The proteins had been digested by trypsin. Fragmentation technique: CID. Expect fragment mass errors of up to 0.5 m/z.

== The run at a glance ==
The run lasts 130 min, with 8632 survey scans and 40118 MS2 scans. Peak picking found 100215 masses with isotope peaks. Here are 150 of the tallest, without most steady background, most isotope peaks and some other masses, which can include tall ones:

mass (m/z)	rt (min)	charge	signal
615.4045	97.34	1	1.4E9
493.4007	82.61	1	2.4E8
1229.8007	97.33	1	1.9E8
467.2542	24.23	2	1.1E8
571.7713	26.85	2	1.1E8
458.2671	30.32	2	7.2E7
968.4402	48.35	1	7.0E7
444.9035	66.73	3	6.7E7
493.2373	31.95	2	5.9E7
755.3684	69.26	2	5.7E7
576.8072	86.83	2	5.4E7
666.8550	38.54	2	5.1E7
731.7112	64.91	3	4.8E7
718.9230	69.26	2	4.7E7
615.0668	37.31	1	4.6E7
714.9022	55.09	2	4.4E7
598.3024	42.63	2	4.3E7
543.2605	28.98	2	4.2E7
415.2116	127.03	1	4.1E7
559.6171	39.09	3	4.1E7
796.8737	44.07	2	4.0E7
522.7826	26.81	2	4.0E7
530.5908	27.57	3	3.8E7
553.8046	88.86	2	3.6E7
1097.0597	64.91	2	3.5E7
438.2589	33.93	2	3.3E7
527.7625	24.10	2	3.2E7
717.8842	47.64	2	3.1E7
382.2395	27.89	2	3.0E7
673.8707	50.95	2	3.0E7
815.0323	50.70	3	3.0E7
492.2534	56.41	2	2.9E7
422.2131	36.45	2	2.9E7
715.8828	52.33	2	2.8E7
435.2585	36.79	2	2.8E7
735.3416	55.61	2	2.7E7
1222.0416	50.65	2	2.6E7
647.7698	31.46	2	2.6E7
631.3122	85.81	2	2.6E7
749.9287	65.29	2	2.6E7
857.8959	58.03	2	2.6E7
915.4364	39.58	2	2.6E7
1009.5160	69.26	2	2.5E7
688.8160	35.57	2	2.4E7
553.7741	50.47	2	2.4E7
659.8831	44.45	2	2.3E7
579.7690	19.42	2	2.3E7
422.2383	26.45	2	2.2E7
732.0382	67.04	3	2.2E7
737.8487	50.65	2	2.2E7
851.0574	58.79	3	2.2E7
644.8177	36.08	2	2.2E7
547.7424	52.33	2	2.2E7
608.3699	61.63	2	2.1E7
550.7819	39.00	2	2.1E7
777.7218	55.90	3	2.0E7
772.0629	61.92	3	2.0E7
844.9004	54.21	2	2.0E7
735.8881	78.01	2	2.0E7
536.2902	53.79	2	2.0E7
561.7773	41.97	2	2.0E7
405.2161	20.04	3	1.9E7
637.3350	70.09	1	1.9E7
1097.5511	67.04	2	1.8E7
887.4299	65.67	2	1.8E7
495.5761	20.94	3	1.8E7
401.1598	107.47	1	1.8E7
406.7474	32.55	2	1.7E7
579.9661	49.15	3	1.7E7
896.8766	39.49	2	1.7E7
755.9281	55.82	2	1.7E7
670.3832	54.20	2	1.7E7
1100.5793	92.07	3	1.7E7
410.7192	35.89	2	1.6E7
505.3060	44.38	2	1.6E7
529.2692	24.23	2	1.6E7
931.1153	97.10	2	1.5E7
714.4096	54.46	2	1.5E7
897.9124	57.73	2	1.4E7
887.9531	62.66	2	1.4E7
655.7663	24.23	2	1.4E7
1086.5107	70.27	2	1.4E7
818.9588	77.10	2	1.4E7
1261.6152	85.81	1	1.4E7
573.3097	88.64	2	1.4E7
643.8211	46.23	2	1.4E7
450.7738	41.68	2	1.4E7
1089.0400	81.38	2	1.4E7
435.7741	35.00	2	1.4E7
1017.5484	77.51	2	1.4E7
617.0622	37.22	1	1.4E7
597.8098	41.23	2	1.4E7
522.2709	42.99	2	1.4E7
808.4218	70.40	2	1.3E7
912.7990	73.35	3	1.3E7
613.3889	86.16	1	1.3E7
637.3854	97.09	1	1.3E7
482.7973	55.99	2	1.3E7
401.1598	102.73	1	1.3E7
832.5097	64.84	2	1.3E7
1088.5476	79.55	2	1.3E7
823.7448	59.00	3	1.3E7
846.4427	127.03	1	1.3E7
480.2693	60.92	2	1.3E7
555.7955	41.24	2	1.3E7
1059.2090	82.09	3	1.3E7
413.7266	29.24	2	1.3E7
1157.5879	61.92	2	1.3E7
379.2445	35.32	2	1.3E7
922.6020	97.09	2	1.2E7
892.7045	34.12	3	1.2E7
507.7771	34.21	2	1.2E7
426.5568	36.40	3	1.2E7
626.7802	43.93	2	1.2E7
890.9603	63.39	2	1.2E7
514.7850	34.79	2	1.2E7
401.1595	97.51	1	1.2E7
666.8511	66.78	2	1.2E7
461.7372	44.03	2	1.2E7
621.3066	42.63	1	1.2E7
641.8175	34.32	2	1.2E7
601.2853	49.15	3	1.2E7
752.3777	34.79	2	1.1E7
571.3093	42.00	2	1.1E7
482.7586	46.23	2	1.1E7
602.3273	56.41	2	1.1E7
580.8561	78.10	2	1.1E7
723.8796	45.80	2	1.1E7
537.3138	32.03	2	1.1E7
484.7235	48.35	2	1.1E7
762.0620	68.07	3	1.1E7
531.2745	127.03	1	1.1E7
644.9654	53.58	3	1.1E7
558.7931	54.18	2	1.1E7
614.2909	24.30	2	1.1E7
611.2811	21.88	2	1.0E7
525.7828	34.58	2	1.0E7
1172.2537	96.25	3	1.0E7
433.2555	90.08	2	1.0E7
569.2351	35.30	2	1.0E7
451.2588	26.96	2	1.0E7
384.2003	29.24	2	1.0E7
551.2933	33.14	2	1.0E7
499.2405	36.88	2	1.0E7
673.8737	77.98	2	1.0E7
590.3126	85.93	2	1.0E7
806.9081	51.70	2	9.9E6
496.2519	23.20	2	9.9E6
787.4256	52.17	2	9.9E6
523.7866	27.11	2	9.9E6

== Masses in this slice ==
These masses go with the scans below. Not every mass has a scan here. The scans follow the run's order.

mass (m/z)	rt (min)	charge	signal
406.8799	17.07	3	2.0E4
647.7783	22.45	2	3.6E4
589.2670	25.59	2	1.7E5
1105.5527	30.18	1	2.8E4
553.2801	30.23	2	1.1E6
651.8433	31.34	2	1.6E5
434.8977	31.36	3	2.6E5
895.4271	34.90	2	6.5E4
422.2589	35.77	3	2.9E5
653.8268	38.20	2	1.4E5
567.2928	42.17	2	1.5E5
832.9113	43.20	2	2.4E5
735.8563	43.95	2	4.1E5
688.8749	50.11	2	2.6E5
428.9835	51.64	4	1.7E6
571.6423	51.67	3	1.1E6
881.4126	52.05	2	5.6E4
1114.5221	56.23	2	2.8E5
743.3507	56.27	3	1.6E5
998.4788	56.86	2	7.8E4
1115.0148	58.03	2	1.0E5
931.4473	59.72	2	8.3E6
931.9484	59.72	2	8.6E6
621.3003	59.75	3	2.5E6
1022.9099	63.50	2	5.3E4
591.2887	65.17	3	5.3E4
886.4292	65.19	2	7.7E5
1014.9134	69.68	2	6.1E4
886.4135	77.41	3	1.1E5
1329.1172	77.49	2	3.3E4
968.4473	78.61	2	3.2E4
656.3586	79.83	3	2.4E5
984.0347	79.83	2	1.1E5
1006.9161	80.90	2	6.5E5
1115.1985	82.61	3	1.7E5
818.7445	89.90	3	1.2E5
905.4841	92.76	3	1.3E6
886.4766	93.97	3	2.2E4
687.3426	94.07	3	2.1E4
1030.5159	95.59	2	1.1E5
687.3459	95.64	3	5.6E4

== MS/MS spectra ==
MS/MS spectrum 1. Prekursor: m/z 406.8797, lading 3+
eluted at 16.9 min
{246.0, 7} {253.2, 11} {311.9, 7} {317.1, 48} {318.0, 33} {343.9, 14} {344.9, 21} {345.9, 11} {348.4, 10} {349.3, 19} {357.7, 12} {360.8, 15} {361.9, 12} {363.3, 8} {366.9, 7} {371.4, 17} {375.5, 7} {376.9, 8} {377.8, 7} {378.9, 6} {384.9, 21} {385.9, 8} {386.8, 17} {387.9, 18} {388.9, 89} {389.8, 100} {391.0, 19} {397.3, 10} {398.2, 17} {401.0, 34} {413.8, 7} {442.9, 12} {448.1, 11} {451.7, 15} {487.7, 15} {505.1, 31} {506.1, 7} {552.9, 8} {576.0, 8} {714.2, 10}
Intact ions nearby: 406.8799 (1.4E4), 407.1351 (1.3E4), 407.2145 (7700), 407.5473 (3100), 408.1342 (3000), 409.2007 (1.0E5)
Possible sequences:
- LKEQSGAGMAAR - 0.99
Peak annotations:
246.0  y2
317.1  y3
448.1  y4
505.1  y5
253.2  y5(2+)
360.8  y8(2+)
714.2  b7
357.7  b7(2+)
451.7  b9(2+)
401.0  p-18(3+)
506.1  y5 13C

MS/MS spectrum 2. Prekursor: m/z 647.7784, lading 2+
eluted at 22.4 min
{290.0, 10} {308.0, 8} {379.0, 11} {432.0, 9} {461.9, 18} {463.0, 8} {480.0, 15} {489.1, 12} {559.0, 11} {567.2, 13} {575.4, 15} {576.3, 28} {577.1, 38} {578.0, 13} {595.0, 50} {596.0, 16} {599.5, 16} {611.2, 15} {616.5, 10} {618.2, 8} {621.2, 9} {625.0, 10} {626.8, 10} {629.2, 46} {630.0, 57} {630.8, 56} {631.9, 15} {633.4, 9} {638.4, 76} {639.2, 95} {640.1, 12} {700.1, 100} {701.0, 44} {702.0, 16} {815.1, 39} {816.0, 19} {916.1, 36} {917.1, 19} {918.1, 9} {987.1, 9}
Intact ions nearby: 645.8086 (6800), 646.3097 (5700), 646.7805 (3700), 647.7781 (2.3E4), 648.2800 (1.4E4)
Possible sequences:
- GSYATDPNGPC(+57.02)R - 0.99
Peak annotations:
432.0  y3
489.1  y4
700.1  y6
815.1  y7
916.1  y8
308.0  b3
379.0  b4
480.0  b5
595.0  b6
290.0  b3-18
461.9  b5-18
577.1  b6-18
638.4  p-18(2+)
578.0  b6-18 13C
596.0  b6 13C
701.0  y6 13C
816.0  y7 13C
917.1  y8 13C

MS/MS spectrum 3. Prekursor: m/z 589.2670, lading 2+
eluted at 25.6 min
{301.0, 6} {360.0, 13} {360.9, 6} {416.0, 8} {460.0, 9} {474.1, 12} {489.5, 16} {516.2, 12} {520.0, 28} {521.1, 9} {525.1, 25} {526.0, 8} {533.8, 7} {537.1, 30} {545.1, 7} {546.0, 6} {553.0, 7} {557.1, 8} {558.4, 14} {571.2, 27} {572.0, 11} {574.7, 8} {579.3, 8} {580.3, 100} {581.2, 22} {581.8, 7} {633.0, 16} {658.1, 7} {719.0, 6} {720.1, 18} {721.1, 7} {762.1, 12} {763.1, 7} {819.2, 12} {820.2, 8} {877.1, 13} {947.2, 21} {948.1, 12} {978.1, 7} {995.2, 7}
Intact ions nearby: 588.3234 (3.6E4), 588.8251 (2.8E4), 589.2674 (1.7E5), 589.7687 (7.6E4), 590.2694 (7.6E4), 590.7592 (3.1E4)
Possible sequences:
- GAATDELC(+57.02)NAR - 0.99
Peak annotations:
360.0  y3
520.0  y4
633.0  y5
762.1  y6
877.1  y7
978.1  y8
489.5  y8(2+)
525.1  y9(2+)
301.0  b4
416.0  b5
545.1  b6
658.1  b7
516.2  y9-18(2+)
580.3  p-18(2+)
521.1  y4 13C
763.1  y6 13C

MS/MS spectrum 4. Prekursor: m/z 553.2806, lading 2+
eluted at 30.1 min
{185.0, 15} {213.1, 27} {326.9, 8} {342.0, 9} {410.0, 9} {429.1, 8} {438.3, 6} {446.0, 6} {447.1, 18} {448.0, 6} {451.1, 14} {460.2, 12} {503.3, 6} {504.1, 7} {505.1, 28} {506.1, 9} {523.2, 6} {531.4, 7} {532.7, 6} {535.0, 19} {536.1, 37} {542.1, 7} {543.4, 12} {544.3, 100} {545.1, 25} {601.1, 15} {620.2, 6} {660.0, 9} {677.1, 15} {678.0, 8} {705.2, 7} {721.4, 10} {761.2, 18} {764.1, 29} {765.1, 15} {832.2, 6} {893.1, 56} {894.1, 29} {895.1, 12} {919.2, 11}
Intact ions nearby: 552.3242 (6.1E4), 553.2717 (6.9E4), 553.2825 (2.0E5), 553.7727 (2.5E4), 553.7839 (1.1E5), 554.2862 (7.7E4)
Possible sequences:
- VLESGDPNFK - 0.99
Peak annotations:
505.1  y4
620.2  y5
677.1  y6
764.1  y7
893.1  y8
447.1  y8(2+)
504.1  y9(2+)
213.1  b2
342.0  b3
429.1  b4
601.1  b6
185.0  a2
544.3  p-18(2+)
506.1  y4 13C
678.0  y6 13C
765.1  y7 13C
894.1  y8 13C

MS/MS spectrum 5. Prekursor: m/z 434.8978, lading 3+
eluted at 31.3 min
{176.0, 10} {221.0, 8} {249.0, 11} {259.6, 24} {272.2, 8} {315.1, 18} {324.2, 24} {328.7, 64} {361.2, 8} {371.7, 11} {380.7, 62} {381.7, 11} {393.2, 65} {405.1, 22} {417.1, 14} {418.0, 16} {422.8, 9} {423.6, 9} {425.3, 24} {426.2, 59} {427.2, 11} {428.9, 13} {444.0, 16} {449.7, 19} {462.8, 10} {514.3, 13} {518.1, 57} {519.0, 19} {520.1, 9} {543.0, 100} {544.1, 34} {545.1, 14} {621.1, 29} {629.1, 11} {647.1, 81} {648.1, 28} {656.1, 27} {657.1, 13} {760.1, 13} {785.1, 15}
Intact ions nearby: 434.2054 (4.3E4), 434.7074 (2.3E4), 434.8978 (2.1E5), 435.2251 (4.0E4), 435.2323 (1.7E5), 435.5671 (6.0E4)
Possible sequences:
- KGEEVLEIEEK - 0.99
Peak annotations:
405.1  y3
518.1  y4
259.6  y4(2+)
647.1  y5
324.2  y5(2+)
760.1  y6
380.7  y6(2+)
444.0  b4
543.0  b5
272.2  b5(2+)
656.1  b6
328.7  b6(2+)
393.2  b7(2+)
449.7  b8(2+)
514.3  b9(2+)
629.1  y5-18
371.7  y6-18(2+)
315.1  b3 or y5-18(2+)
428.9  p-18(3+)
519.0  y4 13C
544.1  b5 13C
648.1  y5 13C
657.1  b6 13C

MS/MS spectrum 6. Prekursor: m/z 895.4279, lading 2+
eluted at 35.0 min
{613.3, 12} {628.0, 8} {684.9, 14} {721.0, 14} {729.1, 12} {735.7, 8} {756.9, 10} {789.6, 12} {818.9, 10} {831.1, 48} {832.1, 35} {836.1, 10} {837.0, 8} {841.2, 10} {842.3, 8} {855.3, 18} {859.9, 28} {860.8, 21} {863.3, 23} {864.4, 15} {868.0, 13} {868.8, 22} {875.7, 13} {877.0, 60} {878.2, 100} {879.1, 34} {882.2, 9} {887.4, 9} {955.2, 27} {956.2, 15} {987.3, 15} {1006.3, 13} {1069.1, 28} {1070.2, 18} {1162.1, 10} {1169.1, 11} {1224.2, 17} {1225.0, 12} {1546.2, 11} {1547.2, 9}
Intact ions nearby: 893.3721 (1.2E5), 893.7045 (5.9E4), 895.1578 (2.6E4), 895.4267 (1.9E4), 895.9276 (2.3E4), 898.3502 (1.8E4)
Possible sequences:
- VNM(+15.99)TC(+57.02)VNPETGVVEPK - 0.90
Peak annotations:
628.0  y6
729.1  y7
955.2  y9
1069.1  y10
721.0  b6
1162.1  b10
841.2  y8-17
956.2  y9 13C
1070.2  y10 13C

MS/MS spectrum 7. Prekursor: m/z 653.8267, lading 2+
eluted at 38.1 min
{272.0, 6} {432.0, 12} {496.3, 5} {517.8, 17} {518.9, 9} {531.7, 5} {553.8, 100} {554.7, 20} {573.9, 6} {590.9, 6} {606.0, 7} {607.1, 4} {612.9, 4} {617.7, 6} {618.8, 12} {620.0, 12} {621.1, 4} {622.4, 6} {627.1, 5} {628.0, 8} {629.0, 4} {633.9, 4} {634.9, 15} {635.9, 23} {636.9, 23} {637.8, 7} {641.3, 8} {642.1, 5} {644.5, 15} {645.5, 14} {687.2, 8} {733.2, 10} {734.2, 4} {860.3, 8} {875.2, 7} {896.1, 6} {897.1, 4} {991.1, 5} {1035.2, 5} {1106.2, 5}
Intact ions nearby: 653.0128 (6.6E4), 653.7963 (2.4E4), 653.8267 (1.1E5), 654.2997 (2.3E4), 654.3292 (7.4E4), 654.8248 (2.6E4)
Possible sequences:
- AEPIYITSC(+57.02)PR - 0.98
Peak annotations:
272.0  y2
432.0  y3
620.0  y5
733.2  y6
896.1  y7
1106.2  y9
553.8  y9(2+)
573.9  b5
687.2  b6
875.2  b8
1035.2  b9
644.5  p-18(2+)
621.1  y5 13C
734.2  y6 13C
897.1  y7 13C

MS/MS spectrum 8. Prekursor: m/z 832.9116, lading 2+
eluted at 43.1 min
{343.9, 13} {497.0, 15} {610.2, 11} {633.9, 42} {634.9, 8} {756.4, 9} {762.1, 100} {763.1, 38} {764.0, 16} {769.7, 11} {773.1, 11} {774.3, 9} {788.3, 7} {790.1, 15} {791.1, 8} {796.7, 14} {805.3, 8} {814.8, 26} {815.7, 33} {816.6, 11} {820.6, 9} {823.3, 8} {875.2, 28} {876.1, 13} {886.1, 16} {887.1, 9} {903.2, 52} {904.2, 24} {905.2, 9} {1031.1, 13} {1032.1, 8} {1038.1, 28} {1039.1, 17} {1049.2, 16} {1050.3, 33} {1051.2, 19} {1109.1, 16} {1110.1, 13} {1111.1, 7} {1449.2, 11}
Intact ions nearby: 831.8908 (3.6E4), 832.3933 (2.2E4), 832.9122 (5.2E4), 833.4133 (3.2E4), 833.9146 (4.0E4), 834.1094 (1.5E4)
Possible sequences:
- LAVSNAAYIKPC(+57.02)C(+57.02)PT - 0.75
Peak annotations:
633.9  y5
762.1  y6
875.2  y7
1038.1  y8
1109.1  y9
790.1  b8
903.2  b9
1031.1  b10
610.2  b7-17
886.1  b9-17
773.1  b8-17 or b14(2+)
634.9  y5 13C
763.1  y6 13C
791.1  b8 13C
876.1  y7 13C
887.1  b9-17 13C
904.2  b9 13C
1032.1  b10 13C
1039.1  y8 13C
1110.1  y9 13C

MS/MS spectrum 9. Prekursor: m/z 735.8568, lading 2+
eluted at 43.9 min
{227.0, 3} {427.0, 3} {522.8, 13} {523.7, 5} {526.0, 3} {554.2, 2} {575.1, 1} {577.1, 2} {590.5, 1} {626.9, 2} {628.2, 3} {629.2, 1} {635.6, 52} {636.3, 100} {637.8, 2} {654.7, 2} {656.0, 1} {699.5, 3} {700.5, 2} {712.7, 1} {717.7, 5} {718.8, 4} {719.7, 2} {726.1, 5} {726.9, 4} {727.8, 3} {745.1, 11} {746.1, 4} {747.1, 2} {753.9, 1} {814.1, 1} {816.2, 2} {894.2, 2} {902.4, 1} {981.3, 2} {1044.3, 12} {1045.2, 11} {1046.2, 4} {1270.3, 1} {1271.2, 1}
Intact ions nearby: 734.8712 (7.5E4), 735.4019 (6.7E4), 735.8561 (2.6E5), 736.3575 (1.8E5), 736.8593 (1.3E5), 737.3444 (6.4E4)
Possible sequences:
- AEPEPMAPAPTFGR - 0.90
Peak annotations:
577.1  y5
745.1  y7
816.2  y8
1044.3  y10
522.8  y10(2+)
636.3  y12(2+)
427.0  b4
726.1  b7
894.2  b9
746.1  y7 13C

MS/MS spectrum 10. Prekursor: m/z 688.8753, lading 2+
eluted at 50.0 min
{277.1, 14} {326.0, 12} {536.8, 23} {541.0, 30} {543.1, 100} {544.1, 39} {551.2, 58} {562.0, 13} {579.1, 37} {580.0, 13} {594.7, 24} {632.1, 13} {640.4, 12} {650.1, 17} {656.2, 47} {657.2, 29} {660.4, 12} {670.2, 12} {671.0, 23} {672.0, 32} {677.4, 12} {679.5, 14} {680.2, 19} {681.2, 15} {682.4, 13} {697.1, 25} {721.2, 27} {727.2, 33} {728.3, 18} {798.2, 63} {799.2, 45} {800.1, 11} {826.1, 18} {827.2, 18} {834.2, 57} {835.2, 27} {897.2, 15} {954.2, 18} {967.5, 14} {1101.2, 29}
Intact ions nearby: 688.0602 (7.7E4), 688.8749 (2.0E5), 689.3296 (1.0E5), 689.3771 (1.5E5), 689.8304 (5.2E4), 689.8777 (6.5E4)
Possible sequences:
- STYQVAALPLN(+0.98)AK - 0.90
Peak annotations:
543.1  y5
656.2  y6
727.2  y7
798.2  y8
594.7  y11(2+)
579.1  b5
650.1  b6
721.2  b7
834.2  b8
562.0  b5-17
632.1  b6-18
544.1  y5 13C
580.0  b5 13C
728.3  y7 13C
835.2  b8 13C

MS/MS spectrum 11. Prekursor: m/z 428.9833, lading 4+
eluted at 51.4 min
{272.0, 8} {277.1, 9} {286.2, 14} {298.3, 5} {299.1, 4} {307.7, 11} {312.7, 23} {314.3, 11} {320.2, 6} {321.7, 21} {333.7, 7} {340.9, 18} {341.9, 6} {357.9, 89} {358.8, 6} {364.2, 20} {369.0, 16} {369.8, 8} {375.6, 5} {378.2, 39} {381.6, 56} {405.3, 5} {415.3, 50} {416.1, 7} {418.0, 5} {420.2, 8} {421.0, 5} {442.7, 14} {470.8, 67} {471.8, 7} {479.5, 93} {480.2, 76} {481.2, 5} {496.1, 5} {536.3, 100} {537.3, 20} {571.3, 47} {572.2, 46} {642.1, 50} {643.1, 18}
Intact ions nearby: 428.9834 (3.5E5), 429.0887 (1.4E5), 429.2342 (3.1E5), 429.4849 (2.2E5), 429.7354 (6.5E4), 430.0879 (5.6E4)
Possible sequences:
- FHGTGAAIEYAVVHLK - 0.99
Peak annotations:
298.3  y5(2+)
333.7  y6(2+)
480.2  y8(2+)
536.3  y9(2+)
357.9  y9(3+)
381.6  y10(3+)
571.3  b6
286.2  b6(2+)
321.7  b7(2+)
378.2  b8(2+)
442.7  b9(2+)
314.3  a3 or y8-18(3+)

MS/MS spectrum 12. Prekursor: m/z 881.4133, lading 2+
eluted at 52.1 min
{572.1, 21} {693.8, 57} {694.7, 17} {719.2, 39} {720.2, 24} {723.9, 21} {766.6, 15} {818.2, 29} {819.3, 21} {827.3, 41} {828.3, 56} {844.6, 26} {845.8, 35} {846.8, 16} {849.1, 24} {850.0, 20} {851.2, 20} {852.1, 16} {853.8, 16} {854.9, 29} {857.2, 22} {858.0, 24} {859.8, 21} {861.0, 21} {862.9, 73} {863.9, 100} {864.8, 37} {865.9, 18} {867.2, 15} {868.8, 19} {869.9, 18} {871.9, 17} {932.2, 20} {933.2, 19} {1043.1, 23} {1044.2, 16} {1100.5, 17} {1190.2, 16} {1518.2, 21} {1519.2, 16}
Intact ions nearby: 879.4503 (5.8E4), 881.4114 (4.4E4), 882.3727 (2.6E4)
Possible sequences:
- AEEEEGGELVFGGVDPK - 0.90
Peak annotations:
572.1  y6
719.2  y7
818.2  y8
845.8  y16(2+)
1043.1  b10
1190.2  b11
720.2  y7 13C
1044.2  b10 13C

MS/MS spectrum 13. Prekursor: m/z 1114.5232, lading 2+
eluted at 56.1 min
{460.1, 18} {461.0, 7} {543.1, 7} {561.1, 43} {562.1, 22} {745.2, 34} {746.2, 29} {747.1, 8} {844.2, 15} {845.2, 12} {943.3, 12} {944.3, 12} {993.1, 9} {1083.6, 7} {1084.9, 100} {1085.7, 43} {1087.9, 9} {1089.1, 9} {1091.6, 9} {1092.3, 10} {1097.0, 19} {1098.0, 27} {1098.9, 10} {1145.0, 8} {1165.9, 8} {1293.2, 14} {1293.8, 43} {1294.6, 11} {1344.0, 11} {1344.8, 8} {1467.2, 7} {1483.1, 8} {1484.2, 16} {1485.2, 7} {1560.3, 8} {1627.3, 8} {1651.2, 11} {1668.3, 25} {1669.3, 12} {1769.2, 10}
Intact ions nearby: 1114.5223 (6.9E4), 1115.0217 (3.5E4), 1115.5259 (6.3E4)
Possible sequences:
- YEDNFDSNSNVVVAITPTDK - 0.90
Peak annotations:
460.1  y4
561.1  y5
745.2  y7
844.2  y8
943.3  y9
543.1  y5-18
461.0  y4 13C

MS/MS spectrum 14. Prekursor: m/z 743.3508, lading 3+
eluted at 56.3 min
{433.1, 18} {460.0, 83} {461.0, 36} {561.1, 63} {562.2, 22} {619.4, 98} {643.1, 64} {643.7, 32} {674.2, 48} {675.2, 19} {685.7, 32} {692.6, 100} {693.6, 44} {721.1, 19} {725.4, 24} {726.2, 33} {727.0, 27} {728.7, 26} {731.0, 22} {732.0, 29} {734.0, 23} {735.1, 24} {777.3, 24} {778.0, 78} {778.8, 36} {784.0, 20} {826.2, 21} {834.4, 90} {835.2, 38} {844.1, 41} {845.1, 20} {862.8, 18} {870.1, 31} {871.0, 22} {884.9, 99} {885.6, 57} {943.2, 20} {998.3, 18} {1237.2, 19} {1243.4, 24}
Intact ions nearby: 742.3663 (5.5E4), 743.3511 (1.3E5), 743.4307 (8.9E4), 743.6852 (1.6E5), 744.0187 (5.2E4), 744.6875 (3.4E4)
The same neutral mass as scan 13, at another charge and at about the same time. Recurring here: scan 13's y4, y5, y8 and y9.
Possible sequences:
- YEDNFDSNSNVVVAITPTDK - 0.90
Peak annotations:
460.0  y4
561.1  y5
674.2  y6
844.1  y8
943.2  y9
1243.4  y12
784.0  b6
643.1  b11(2+)
692.6  b12(2+)
778.0  b14(2+)
834.4  b15(2+)
884.9  b16(2+)
562.2  y5 13C
675.2  y6 13C
845.1  y8 13C

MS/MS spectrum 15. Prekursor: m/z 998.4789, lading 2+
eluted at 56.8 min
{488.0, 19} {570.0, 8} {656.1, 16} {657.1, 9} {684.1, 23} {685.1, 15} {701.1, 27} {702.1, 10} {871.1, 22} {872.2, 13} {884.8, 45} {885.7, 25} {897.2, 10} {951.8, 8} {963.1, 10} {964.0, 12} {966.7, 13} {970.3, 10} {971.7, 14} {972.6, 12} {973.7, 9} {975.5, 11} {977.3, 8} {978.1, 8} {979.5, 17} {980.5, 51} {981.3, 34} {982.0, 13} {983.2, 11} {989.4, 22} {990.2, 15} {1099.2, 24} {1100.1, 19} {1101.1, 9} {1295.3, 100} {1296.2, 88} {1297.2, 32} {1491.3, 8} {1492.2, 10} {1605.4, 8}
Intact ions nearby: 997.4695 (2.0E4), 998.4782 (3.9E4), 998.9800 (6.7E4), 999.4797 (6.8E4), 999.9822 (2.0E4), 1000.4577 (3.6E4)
Possible sequences:
- QVYGGPVPVVEGEDYTMR - 0.90
Peak annotations:
570.0  y4
685.1  y5
871.1  y7
1099.2  y9
1295.3  y11
884.8  y16(2+)
701.1  b7
897.2  b9
488.0  b5-17
684.1  b7-17
989.4  p-18(2+)
702.1  b7 13C
872.2  y7 13C
1100.1  y9 13C
1296.2  y11 13C

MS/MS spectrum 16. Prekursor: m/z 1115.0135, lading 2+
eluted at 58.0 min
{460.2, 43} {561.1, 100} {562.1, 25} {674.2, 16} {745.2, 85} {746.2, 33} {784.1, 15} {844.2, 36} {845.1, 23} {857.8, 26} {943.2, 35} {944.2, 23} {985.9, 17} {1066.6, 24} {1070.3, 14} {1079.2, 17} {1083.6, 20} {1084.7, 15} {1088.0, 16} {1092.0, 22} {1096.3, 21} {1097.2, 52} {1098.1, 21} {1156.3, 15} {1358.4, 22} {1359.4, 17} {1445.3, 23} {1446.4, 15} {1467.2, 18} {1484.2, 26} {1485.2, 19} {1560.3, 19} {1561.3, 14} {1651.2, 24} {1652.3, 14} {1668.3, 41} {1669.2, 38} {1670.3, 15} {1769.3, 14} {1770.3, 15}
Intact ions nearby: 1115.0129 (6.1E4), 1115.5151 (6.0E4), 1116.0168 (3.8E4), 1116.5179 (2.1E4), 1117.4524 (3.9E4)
Against scan 13, this peptide measures about 0.98 Da heavier. Shared peaks include scan 13's y4, y5, y7, y8 and y9.
Possible sequences:
- YEDNFDSN(+0.98)SNVVVAITPTDK - 0.75
- YEDNFDSNSN(+0.98)VVVAITPTDK - 0.20
The fragments leave the site open.
Peak annotations for the first candidate:
460.2  y4
561.1  y5
674.2  y6
745.2  y7
844.2  y8
943.2  y9
1156.3  y11
1358.4  y13
1445.3  y14
1560.3  y15
784.1  b6
985.9  b8
1484.2  b13
1668.3  b15
1769.3  b16
1467.2  b13-17
562.1  y5 13C
746.2  y7 13C
845.1  y8 13C
944.2  y9 13C
1359.4  y13 13C
1446.4  y14 13C
1485.2  b13 13C
1561.3  y15 13C
1669.2  b15 13C
1770.3  b16 13C

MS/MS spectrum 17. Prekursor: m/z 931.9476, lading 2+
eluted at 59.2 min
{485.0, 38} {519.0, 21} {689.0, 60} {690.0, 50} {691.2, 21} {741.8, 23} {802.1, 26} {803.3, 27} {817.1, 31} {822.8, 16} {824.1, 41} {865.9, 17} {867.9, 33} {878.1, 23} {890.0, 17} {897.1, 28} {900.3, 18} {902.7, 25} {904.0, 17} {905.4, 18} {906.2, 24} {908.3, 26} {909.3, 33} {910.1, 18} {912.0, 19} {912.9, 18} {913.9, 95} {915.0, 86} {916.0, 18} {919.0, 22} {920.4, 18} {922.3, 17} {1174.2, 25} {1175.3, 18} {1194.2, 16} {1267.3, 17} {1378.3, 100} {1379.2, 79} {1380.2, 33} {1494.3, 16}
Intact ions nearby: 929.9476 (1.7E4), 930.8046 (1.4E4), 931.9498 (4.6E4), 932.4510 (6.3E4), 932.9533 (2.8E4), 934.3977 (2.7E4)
Possible sequences:
- GAQLDPSGSTFLGLDDNR - 0.90
Peak annotations:
519.0  y4
689.0  y6
802.1  y7
1194.2  y11
1378.3  y13
867.9  y16(2+)
485.0  b5
913.9  b10
1174.2  b12
897.1  b10-17
1175.3  b12 13C
1379.2  y13 13C

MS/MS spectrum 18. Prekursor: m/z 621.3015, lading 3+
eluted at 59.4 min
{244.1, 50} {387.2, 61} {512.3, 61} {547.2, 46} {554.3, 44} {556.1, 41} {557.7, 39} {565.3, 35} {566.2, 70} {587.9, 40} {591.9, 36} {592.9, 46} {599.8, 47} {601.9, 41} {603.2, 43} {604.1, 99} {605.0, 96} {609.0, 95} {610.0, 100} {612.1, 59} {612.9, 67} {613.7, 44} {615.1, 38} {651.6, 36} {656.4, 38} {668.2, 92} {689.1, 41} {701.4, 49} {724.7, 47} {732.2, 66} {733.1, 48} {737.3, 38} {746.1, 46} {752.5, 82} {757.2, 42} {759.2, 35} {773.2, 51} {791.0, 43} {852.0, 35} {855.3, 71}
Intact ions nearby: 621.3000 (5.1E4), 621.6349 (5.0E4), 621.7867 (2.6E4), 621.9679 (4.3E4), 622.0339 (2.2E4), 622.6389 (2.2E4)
Possible sequences:
- AADLYVVGYADTYTDPK - 0.90
Peak annotations:
244.1  y2
566.2  y10(2+)
732.2  b7
512.3  b10(2+)
752.5  b14(2+)

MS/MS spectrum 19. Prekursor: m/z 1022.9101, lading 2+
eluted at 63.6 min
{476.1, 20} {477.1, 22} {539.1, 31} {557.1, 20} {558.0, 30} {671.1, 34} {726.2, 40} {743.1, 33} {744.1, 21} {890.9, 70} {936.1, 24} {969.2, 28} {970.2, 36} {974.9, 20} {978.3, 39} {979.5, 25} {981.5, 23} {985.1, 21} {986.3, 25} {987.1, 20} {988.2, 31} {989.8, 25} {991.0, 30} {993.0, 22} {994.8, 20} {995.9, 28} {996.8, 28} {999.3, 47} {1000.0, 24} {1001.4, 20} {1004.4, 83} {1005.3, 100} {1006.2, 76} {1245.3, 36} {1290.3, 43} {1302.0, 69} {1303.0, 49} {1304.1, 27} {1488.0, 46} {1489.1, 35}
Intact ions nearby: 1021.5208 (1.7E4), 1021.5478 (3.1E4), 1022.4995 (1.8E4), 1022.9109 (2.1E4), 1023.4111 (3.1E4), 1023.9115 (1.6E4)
Possible sequences:
- DNLTLWTSDM(+15.99)QDQM(+15.99)DEA - 0.60
Peak annotations:
999.3  y8
1302.0  y11
1488.0  y12
557.1  b5
743.1  b6
539.1  b5-18
726.2  b6-17
744.1  b6 13C
1303.0  y11 13C
1489.1  y12 13C

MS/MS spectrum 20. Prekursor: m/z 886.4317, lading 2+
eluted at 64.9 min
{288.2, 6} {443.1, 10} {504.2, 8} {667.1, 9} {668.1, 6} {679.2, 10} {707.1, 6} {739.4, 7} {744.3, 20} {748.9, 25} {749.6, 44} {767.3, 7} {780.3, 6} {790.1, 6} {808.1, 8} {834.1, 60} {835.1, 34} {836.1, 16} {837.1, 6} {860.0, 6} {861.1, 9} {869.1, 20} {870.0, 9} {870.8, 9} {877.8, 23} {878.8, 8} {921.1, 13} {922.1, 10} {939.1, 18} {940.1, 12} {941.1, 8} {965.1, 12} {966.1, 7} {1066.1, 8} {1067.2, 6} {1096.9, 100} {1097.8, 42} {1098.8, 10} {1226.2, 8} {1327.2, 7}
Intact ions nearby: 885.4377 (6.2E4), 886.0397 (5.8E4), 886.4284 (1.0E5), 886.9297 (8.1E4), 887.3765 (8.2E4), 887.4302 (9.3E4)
Possible sequences:
- QGLFTSDQDLYTDLR - 0.90
Peak annotations:
288.2  y2
504.2  y4
667.1  y5
780.3  y6
749.6  b7

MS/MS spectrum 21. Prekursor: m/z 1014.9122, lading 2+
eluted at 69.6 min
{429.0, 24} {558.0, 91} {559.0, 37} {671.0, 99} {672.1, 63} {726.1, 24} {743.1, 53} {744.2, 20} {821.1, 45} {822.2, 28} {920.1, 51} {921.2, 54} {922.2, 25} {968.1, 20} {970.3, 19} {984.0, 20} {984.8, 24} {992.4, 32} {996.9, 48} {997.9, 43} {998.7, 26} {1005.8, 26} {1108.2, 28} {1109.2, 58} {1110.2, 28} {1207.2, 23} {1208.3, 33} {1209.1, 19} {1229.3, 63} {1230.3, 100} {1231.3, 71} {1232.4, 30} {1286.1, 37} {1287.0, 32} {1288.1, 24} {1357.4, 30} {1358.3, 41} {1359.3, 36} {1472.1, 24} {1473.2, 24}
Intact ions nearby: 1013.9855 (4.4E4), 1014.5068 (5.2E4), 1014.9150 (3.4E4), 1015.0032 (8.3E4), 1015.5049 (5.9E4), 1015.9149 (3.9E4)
Possible sequences:
- DNLTLWTSDM(+15.99)QDQMDEA - 0.50
- DNLTLWTSDMQDQM(+15.99)DEA - 0.10
The fragments leave the site open.
Peak annotations for the first candidate:
1005.8  p-18(2+)

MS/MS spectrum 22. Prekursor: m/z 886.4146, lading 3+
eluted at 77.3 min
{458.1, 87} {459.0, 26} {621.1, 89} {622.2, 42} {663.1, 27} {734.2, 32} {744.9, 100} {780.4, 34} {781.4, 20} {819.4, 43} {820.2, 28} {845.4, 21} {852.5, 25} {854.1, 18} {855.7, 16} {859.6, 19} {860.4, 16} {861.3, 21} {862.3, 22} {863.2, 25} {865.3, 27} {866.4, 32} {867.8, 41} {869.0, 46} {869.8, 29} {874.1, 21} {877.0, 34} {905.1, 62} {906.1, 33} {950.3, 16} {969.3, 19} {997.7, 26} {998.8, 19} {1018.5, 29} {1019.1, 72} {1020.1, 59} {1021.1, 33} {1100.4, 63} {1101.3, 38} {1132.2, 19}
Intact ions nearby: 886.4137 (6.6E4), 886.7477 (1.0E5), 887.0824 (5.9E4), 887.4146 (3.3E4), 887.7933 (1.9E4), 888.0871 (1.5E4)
Possible sequences:
- GDQTNFEIDPSFGVEASELYPDVK - 0.90
Peak annotations:
458.1  y4
621.1  y5
734.2  y6
863.2  y7
950.3  y8
819.4  y15(2+)
877.0  y16(2+)
997.7  y18(2+)
663.1  b6
905.1  b8
854.1  b16(2+)
1019.1  b19(2+)
1100.4  b20(2+)
459.0  y4 13C
622.2  y5 13C
906.1  b8 13C

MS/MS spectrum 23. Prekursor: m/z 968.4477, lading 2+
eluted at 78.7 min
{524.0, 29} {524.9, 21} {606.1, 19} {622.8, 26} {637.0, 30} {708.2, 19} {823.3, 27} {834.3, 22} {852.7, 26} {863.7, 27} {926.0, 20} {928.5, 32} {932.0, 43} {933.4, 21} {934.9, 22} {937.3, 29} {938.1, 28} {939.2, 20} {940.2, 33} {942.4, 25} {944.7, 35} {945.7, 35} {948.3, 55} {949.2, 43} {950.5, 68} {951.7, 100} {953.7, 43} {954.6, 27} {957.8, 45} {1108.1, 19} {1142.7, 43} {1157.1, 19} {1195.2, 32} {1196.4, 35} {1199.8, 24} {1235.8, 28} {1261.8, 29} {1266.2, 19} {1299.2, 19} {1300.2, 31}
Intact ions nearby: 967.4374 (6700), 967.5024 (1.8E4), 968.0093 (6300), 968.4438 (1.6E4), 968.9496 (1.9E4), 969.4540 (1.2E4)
Possible sequences:
- DGGYNYASTDLAALWYR - 0.90
Peak annotations:
524.0  y3
637.0  y4
708.2  y5
1195.2  y10
1266.2  y11
1157.1  b11
1299.2  b13

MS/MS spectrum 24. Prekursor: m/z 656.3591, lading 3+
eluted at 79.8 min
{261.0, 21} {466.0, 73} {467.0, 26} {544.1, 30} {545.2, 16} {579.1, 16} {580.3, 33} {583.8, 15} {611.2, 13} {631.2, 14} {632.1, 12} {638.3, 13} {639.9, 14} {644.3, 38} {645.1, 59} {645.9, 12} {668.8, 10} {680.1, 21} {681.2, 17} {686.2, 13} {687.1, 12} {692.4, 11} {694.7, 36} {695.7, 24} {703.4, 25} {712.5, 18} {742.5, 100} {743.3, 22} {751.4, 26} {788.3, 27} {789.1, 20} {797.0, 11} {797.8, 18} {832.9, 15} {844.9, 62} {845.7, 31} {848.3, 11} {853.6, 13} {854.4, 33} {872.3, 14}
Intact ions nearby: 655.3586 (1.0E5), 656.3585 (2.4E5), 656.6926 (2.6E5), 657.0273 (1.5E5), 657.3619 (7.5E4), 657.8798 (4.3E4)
Possible sequences:
- LFIGLSGLATDAQTLYQR - 0.99
Peak annotations:
466.0  y3
579.1  y4
680.1  y5
583.8  y10(2+)
668.8  y12(2+)
712.5  y13(2+)
261.0  b2
544.1  b5
631.2  b6
872.3  b9
580.3  b12(2+)
644.3  b13(2+)
694.7  b14(2+)
751.4  b15(2+)
832.9  b16(2+)
788.3  y15-18(2+)
742.5  b15-18(2+)
854.4  y16(2+) or b9-18
467.0  y3 13C

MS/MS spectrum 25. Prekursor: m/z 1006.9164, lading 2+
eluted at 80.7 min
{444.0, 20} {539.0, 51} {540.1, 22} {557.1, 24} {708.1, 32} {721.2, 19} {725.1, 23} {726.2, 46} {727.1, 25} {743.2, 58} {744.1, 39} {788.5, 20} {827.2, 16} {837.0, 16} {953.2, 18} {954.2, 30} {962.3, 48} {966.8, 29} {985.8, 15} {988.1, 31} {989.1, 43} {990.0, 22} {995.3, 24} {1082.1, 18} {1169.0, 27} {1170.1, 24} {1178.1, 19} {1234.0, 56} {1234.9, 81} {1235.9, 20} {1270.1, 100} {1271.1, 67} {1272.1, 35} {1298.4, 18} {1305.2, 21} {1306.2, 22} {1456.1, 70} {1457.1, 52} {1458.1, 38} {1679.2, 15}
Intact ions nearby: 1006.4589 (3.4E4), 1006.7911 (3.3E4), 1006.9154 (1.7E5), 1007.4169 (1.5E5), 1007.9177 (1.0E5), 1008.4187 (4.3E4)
Possible sequences:
- DNLTLWTSDMQDQMDEA - 0.90
Peak annotations:
708.1  y6
1082.1  y9
1169.0  y10
1270.1  y11
1456.1  y12
444.0  b4
557.1  b5
743.2  b6
1305.2  b11
1679.2  b14
539.0  b5-18
725.1  b6-18
726.2  b6-17
827.2  b7-17
727.1  b6-17 13C
1170.1  y10 13C
1271.1  y11 13C
1306.2  b11 13C
1457.1  y12 13C

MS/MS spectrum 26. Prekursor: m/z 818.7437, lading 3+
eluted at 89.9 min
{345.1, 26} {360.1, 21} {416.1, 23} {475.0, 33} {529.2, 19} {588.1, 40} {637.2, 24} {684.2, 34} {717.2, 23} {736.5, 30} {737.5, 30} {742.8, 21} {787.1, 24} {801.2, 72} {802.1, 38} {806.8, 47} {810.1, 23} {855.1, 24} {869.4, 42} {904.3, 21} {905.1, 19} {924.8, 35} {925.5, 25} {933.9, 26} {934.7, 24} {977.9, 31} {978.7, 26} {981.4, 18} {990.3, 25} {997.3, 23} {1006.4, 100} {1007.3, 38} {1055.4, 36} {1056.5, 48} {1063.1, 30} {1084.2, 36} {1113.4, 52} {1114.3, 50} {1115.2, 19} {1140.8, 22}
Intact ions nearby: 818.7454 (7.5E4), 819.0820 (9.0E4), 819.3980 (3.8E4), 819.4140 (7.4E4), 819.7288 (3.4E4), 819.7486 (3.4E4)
Possible sequences:
- DITLGFVDLLRDDYTEIDANR - 0.99
Peak annotations:
360.1  y3
475.0  y4
588.1  y5
717.2  y6
981.4  y8
684.2  y11(2+)
855.1  y14(2+)
904.3  y15(2+)
977.9  y16(2+)
1006.4  y17(2+)
1063.1  y18(2+)
1113.4  y19(2+)
742.8  y19(3+)
869.4  b15(2+)
933.9  b16(2+)
1140.8  b20(2+)
810.1  b14-18(2+)

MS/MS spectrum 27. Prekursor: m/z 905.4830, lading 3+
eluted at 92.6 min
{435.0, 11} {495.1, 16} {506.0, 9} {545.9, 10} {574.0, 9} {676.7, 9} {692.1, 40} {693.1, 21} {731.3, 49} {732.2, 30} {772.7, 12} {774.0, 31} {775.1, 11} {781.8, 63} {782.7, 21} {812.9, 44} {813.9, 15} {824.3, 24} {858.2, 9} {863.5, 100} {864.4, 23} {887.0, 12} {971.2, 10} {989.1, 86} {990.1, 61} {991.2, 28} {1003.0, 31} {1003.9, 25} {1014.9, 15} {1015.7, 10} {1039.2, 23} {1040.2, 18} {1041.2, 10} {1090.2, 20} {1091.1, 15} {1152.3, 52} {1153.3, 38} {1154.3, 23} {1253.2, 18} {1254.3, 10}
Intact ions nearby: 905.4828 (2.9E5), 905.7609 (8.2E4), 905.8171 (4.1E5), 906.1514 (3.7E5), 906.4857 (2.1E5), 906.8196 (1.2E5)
Possible sequences:
- LLIDNVEELLPIVYTPTVGEAC(+57.02)QK - 0.65
- ILIDNVEELLPIVYTPTVGEAC(+57.02)QK - 0.25
Mass alone cannot separate the I and L versions.
Peak annotations for the first candidate:
435.0  y3
506.0  y4
692.1  y6
989.1  y9
495.1  y9(2+)
1090.2  y10
1253.2  y11
676.7  y12(2+)
781.8  y14(2+)
1039.2  b9
1152.3  b10
731.3  b13(2+)
812.9  b14(2+)
863.5  b15(2+)
971.2  y9-18
772.7  y14-18(2+)
1014.9  y18-18(2+)
1003.0  b18-18(2+)
693.1  y6 13C
990.1  y9 13C
1091.1  y10 13C
1153.3  b10 13C
1254.3  y11 13C

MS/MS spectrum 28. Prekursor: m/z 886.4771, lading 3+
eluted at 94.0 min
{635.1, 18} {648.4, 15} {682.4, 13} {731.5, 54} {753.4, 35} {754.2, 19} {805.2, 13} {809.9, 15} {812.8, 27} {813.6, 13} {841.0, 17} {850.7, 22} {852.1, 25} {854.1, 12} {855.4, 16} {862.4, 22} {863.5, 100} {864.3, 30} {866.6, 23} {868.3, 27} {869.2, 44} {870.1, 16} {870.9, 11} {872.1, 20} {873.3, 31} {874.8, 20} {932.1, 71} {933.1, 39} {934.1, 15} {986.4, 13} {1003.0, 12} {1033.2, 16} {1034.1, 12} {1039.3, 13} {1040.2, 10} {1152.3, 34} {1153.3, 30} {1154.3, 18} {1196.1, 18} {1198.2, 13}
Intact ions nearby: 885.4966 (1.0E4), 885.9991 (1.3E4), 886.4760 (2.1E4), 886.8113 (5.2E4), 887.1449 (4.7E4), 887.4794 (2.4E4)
Possible sequences:
- LLIDNVEELLPIVYTPTVGEACQK - 0.90
Peak annotations:
635.1  y6
932.1  y9
1033.2  y10
1196.1  y11
648.4  y12(2+)
753.4  y14(2+)
809.9  y15(2+)
866.6  y16(2+)
1039.3  b9
1152.3  b10
731.5  b13(2+)
812.8  b14(2+)
863.5  b15(2+)
1003.0  b18-18(2+)
933.1  y9 13C
1034.1  y10 13C
1040.2  b9 13C
1153.3  b10 13C

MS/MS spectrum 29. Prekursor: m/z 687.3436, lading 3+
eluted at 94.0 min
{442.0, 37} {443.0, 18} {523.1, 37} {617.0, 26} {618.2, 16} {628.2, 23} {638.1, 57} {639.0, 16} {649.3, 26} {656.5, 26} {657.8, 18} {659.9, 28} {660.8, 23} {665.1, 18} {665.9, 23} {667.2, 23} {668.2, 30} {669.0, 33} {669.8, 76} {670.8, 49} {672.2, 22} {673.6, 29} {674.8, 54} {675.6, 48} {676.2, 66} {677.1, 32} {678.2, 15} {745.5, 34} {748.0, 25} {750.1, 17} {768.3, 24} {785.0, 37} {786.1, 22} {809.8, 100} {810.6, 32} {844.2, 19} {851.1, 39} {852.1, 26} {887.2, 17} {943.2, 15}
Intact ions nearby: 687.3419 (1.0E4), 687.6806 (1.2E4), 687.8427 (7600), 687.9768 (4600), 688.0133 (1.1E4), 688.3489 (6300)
Possible sequences:
- (+42.01)-ATNLEDVPTTDLMSELLR - 0.90
Peak annotations:
617.0  y5
748.0  y6
638.1  y11(2+)
745.5  y13(2+)
809.8  y14(2+)
442.0  b4
785.0  b7
656.5  b12(2+)
943.2  b17(2+)
844.2  y7-17
786.1  b7 13C

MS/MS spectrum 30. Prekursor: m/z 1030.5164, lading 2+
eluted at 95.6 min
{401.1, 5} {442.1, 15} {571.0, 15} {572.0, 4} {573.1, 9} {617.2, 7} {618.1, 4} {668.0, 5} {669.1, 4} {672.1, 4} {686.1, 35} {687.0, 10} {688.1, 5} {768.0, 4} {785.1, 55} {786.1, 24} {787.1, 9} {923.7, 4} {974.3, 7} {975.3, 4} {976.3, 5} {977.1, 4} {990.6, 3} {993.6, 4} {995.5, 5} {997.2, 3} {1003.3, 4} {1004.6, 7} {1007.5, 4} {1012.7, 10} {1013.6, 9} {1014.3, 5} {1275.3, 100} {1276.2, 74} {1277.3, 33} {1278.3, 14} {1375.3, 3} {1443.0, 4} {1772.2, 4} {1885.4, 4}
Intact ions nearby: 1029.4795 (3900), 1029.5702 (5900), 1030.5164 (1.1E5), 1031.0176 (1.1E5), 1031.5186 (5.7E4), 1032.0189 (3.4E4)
Same neutral mass as scan 29, in a different charge state, but 2 min later. The peaks in common include scan 29's b4, b7 and y5.
Possible sequences:
- (+42.01)-ATNLEDVPTTDLMSELLR - 0.99
Peak annotations:
401.1  y3
617.2  y5
976.3  y8
1275.3  y11
974.3  y17(2+)
442.1  b4
571.0  b5
686.1  b6
785.1  b7
668.0  b6-18
768.0  b7-17
572.0  b5 13C
618.1  y5 13C
687.0  b6 13C
786.1  b7 13C
1276.2  y11 13C

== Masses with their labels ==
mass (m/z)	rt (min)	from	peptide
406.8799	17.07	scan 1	LKEQSGAGMAAR
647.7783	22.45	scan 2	GSYATDPNGPC(+57.02)R
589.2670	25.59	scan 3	GAATDELC(+57.02)NAR
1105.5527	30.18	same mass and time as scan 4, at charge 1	VLESGDPNFK
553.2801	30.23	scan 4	VLESGDPNFK
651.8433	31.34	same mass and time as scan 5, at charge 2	KGEEVLEIEEK
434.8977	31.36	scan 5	KGEEVLEIEEK
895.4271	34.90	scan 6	VNM(+15.99)TC(+57.02)VNPETGVVEPK
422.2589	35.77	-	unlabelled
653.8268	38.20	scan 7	AEPIYITSC(+57.02)PR
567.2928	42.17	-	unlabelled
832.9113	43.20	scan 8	LAVSNAAYIKPC(+57.02)C(+57.02)PT (uncertain)
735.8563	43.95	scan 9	AEPEPMAPAPTFGR
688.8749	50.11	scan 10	STYQVAALPLN(+0.98)AK
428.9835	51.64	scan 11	FHGTGAAIEYAVVHLK
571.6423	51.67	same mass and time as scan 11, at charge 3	FHGTGAAIEYAVVHLK
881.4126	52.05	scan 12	AEEEEGGELVFGGVDPK
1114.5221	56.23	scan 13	YEDNFDSNSNVVVAITPTDK
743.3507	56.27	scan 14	YEDNFDSNSNVVVAITPTDK
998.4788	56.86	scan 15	QVYGGPVPVVEGEDYTMR
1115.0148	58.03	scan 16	YEDNFDSN(+0.98)SNVVVAITPTDK (site uncertain)
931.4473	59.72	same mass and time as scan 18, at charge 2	AADLYVVGYADTYTDPK
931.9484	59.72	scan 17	GAQLDPSGSTFLGLDDNR
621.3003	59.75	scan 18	AADLYVVGYADTYTDPK
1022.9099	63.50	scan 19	DNLTLWTSDM(+15.99)QDQM(+15.99)DEA (uncertain)
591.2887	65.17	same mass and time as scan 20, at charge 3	QGLFTSDQDLYTDLR
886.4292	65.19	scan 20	QGLFTSDQDLYTDLR
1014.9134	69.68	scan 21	DNLTLWTSDM(+15.99)QDQMDEA (only a guess)
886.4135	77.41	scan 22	GDQTNFEIDPSFGVEASELYPDVK
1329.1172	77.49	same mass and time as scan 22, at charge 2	GDQTNFEIDPSFGVEASELYPDVK
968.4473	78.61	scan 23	DGGYNYASTDLAALWYR
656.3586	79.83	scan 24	LFIGLSGLATDAQTLYQR
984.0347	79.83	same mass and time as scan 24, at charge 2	LFIGLSGLATDAQTLYQR
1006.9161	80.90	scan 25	DNLTLWTSDMQDQMDEA
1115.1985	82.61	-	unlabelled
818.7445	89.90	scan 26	DITLGFVDLLRDDYTEIDANR
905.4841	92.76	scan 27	LLIDNVEELLPIVYTPTVGEAC(+57.02)QK (I or L uncertain)
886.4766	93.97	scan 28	LLIDNVEELLPIVYTPTVGEACQK
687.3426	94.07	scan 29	(+42.01)-ATNLEDVPTTDLMSELLR
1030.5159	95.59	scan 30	(+42.01)-ATNLEDVPTTDLMSELLR
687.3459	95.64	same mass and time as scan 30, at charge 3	(+42.01)-ATNLEDVPTTDLMSELLR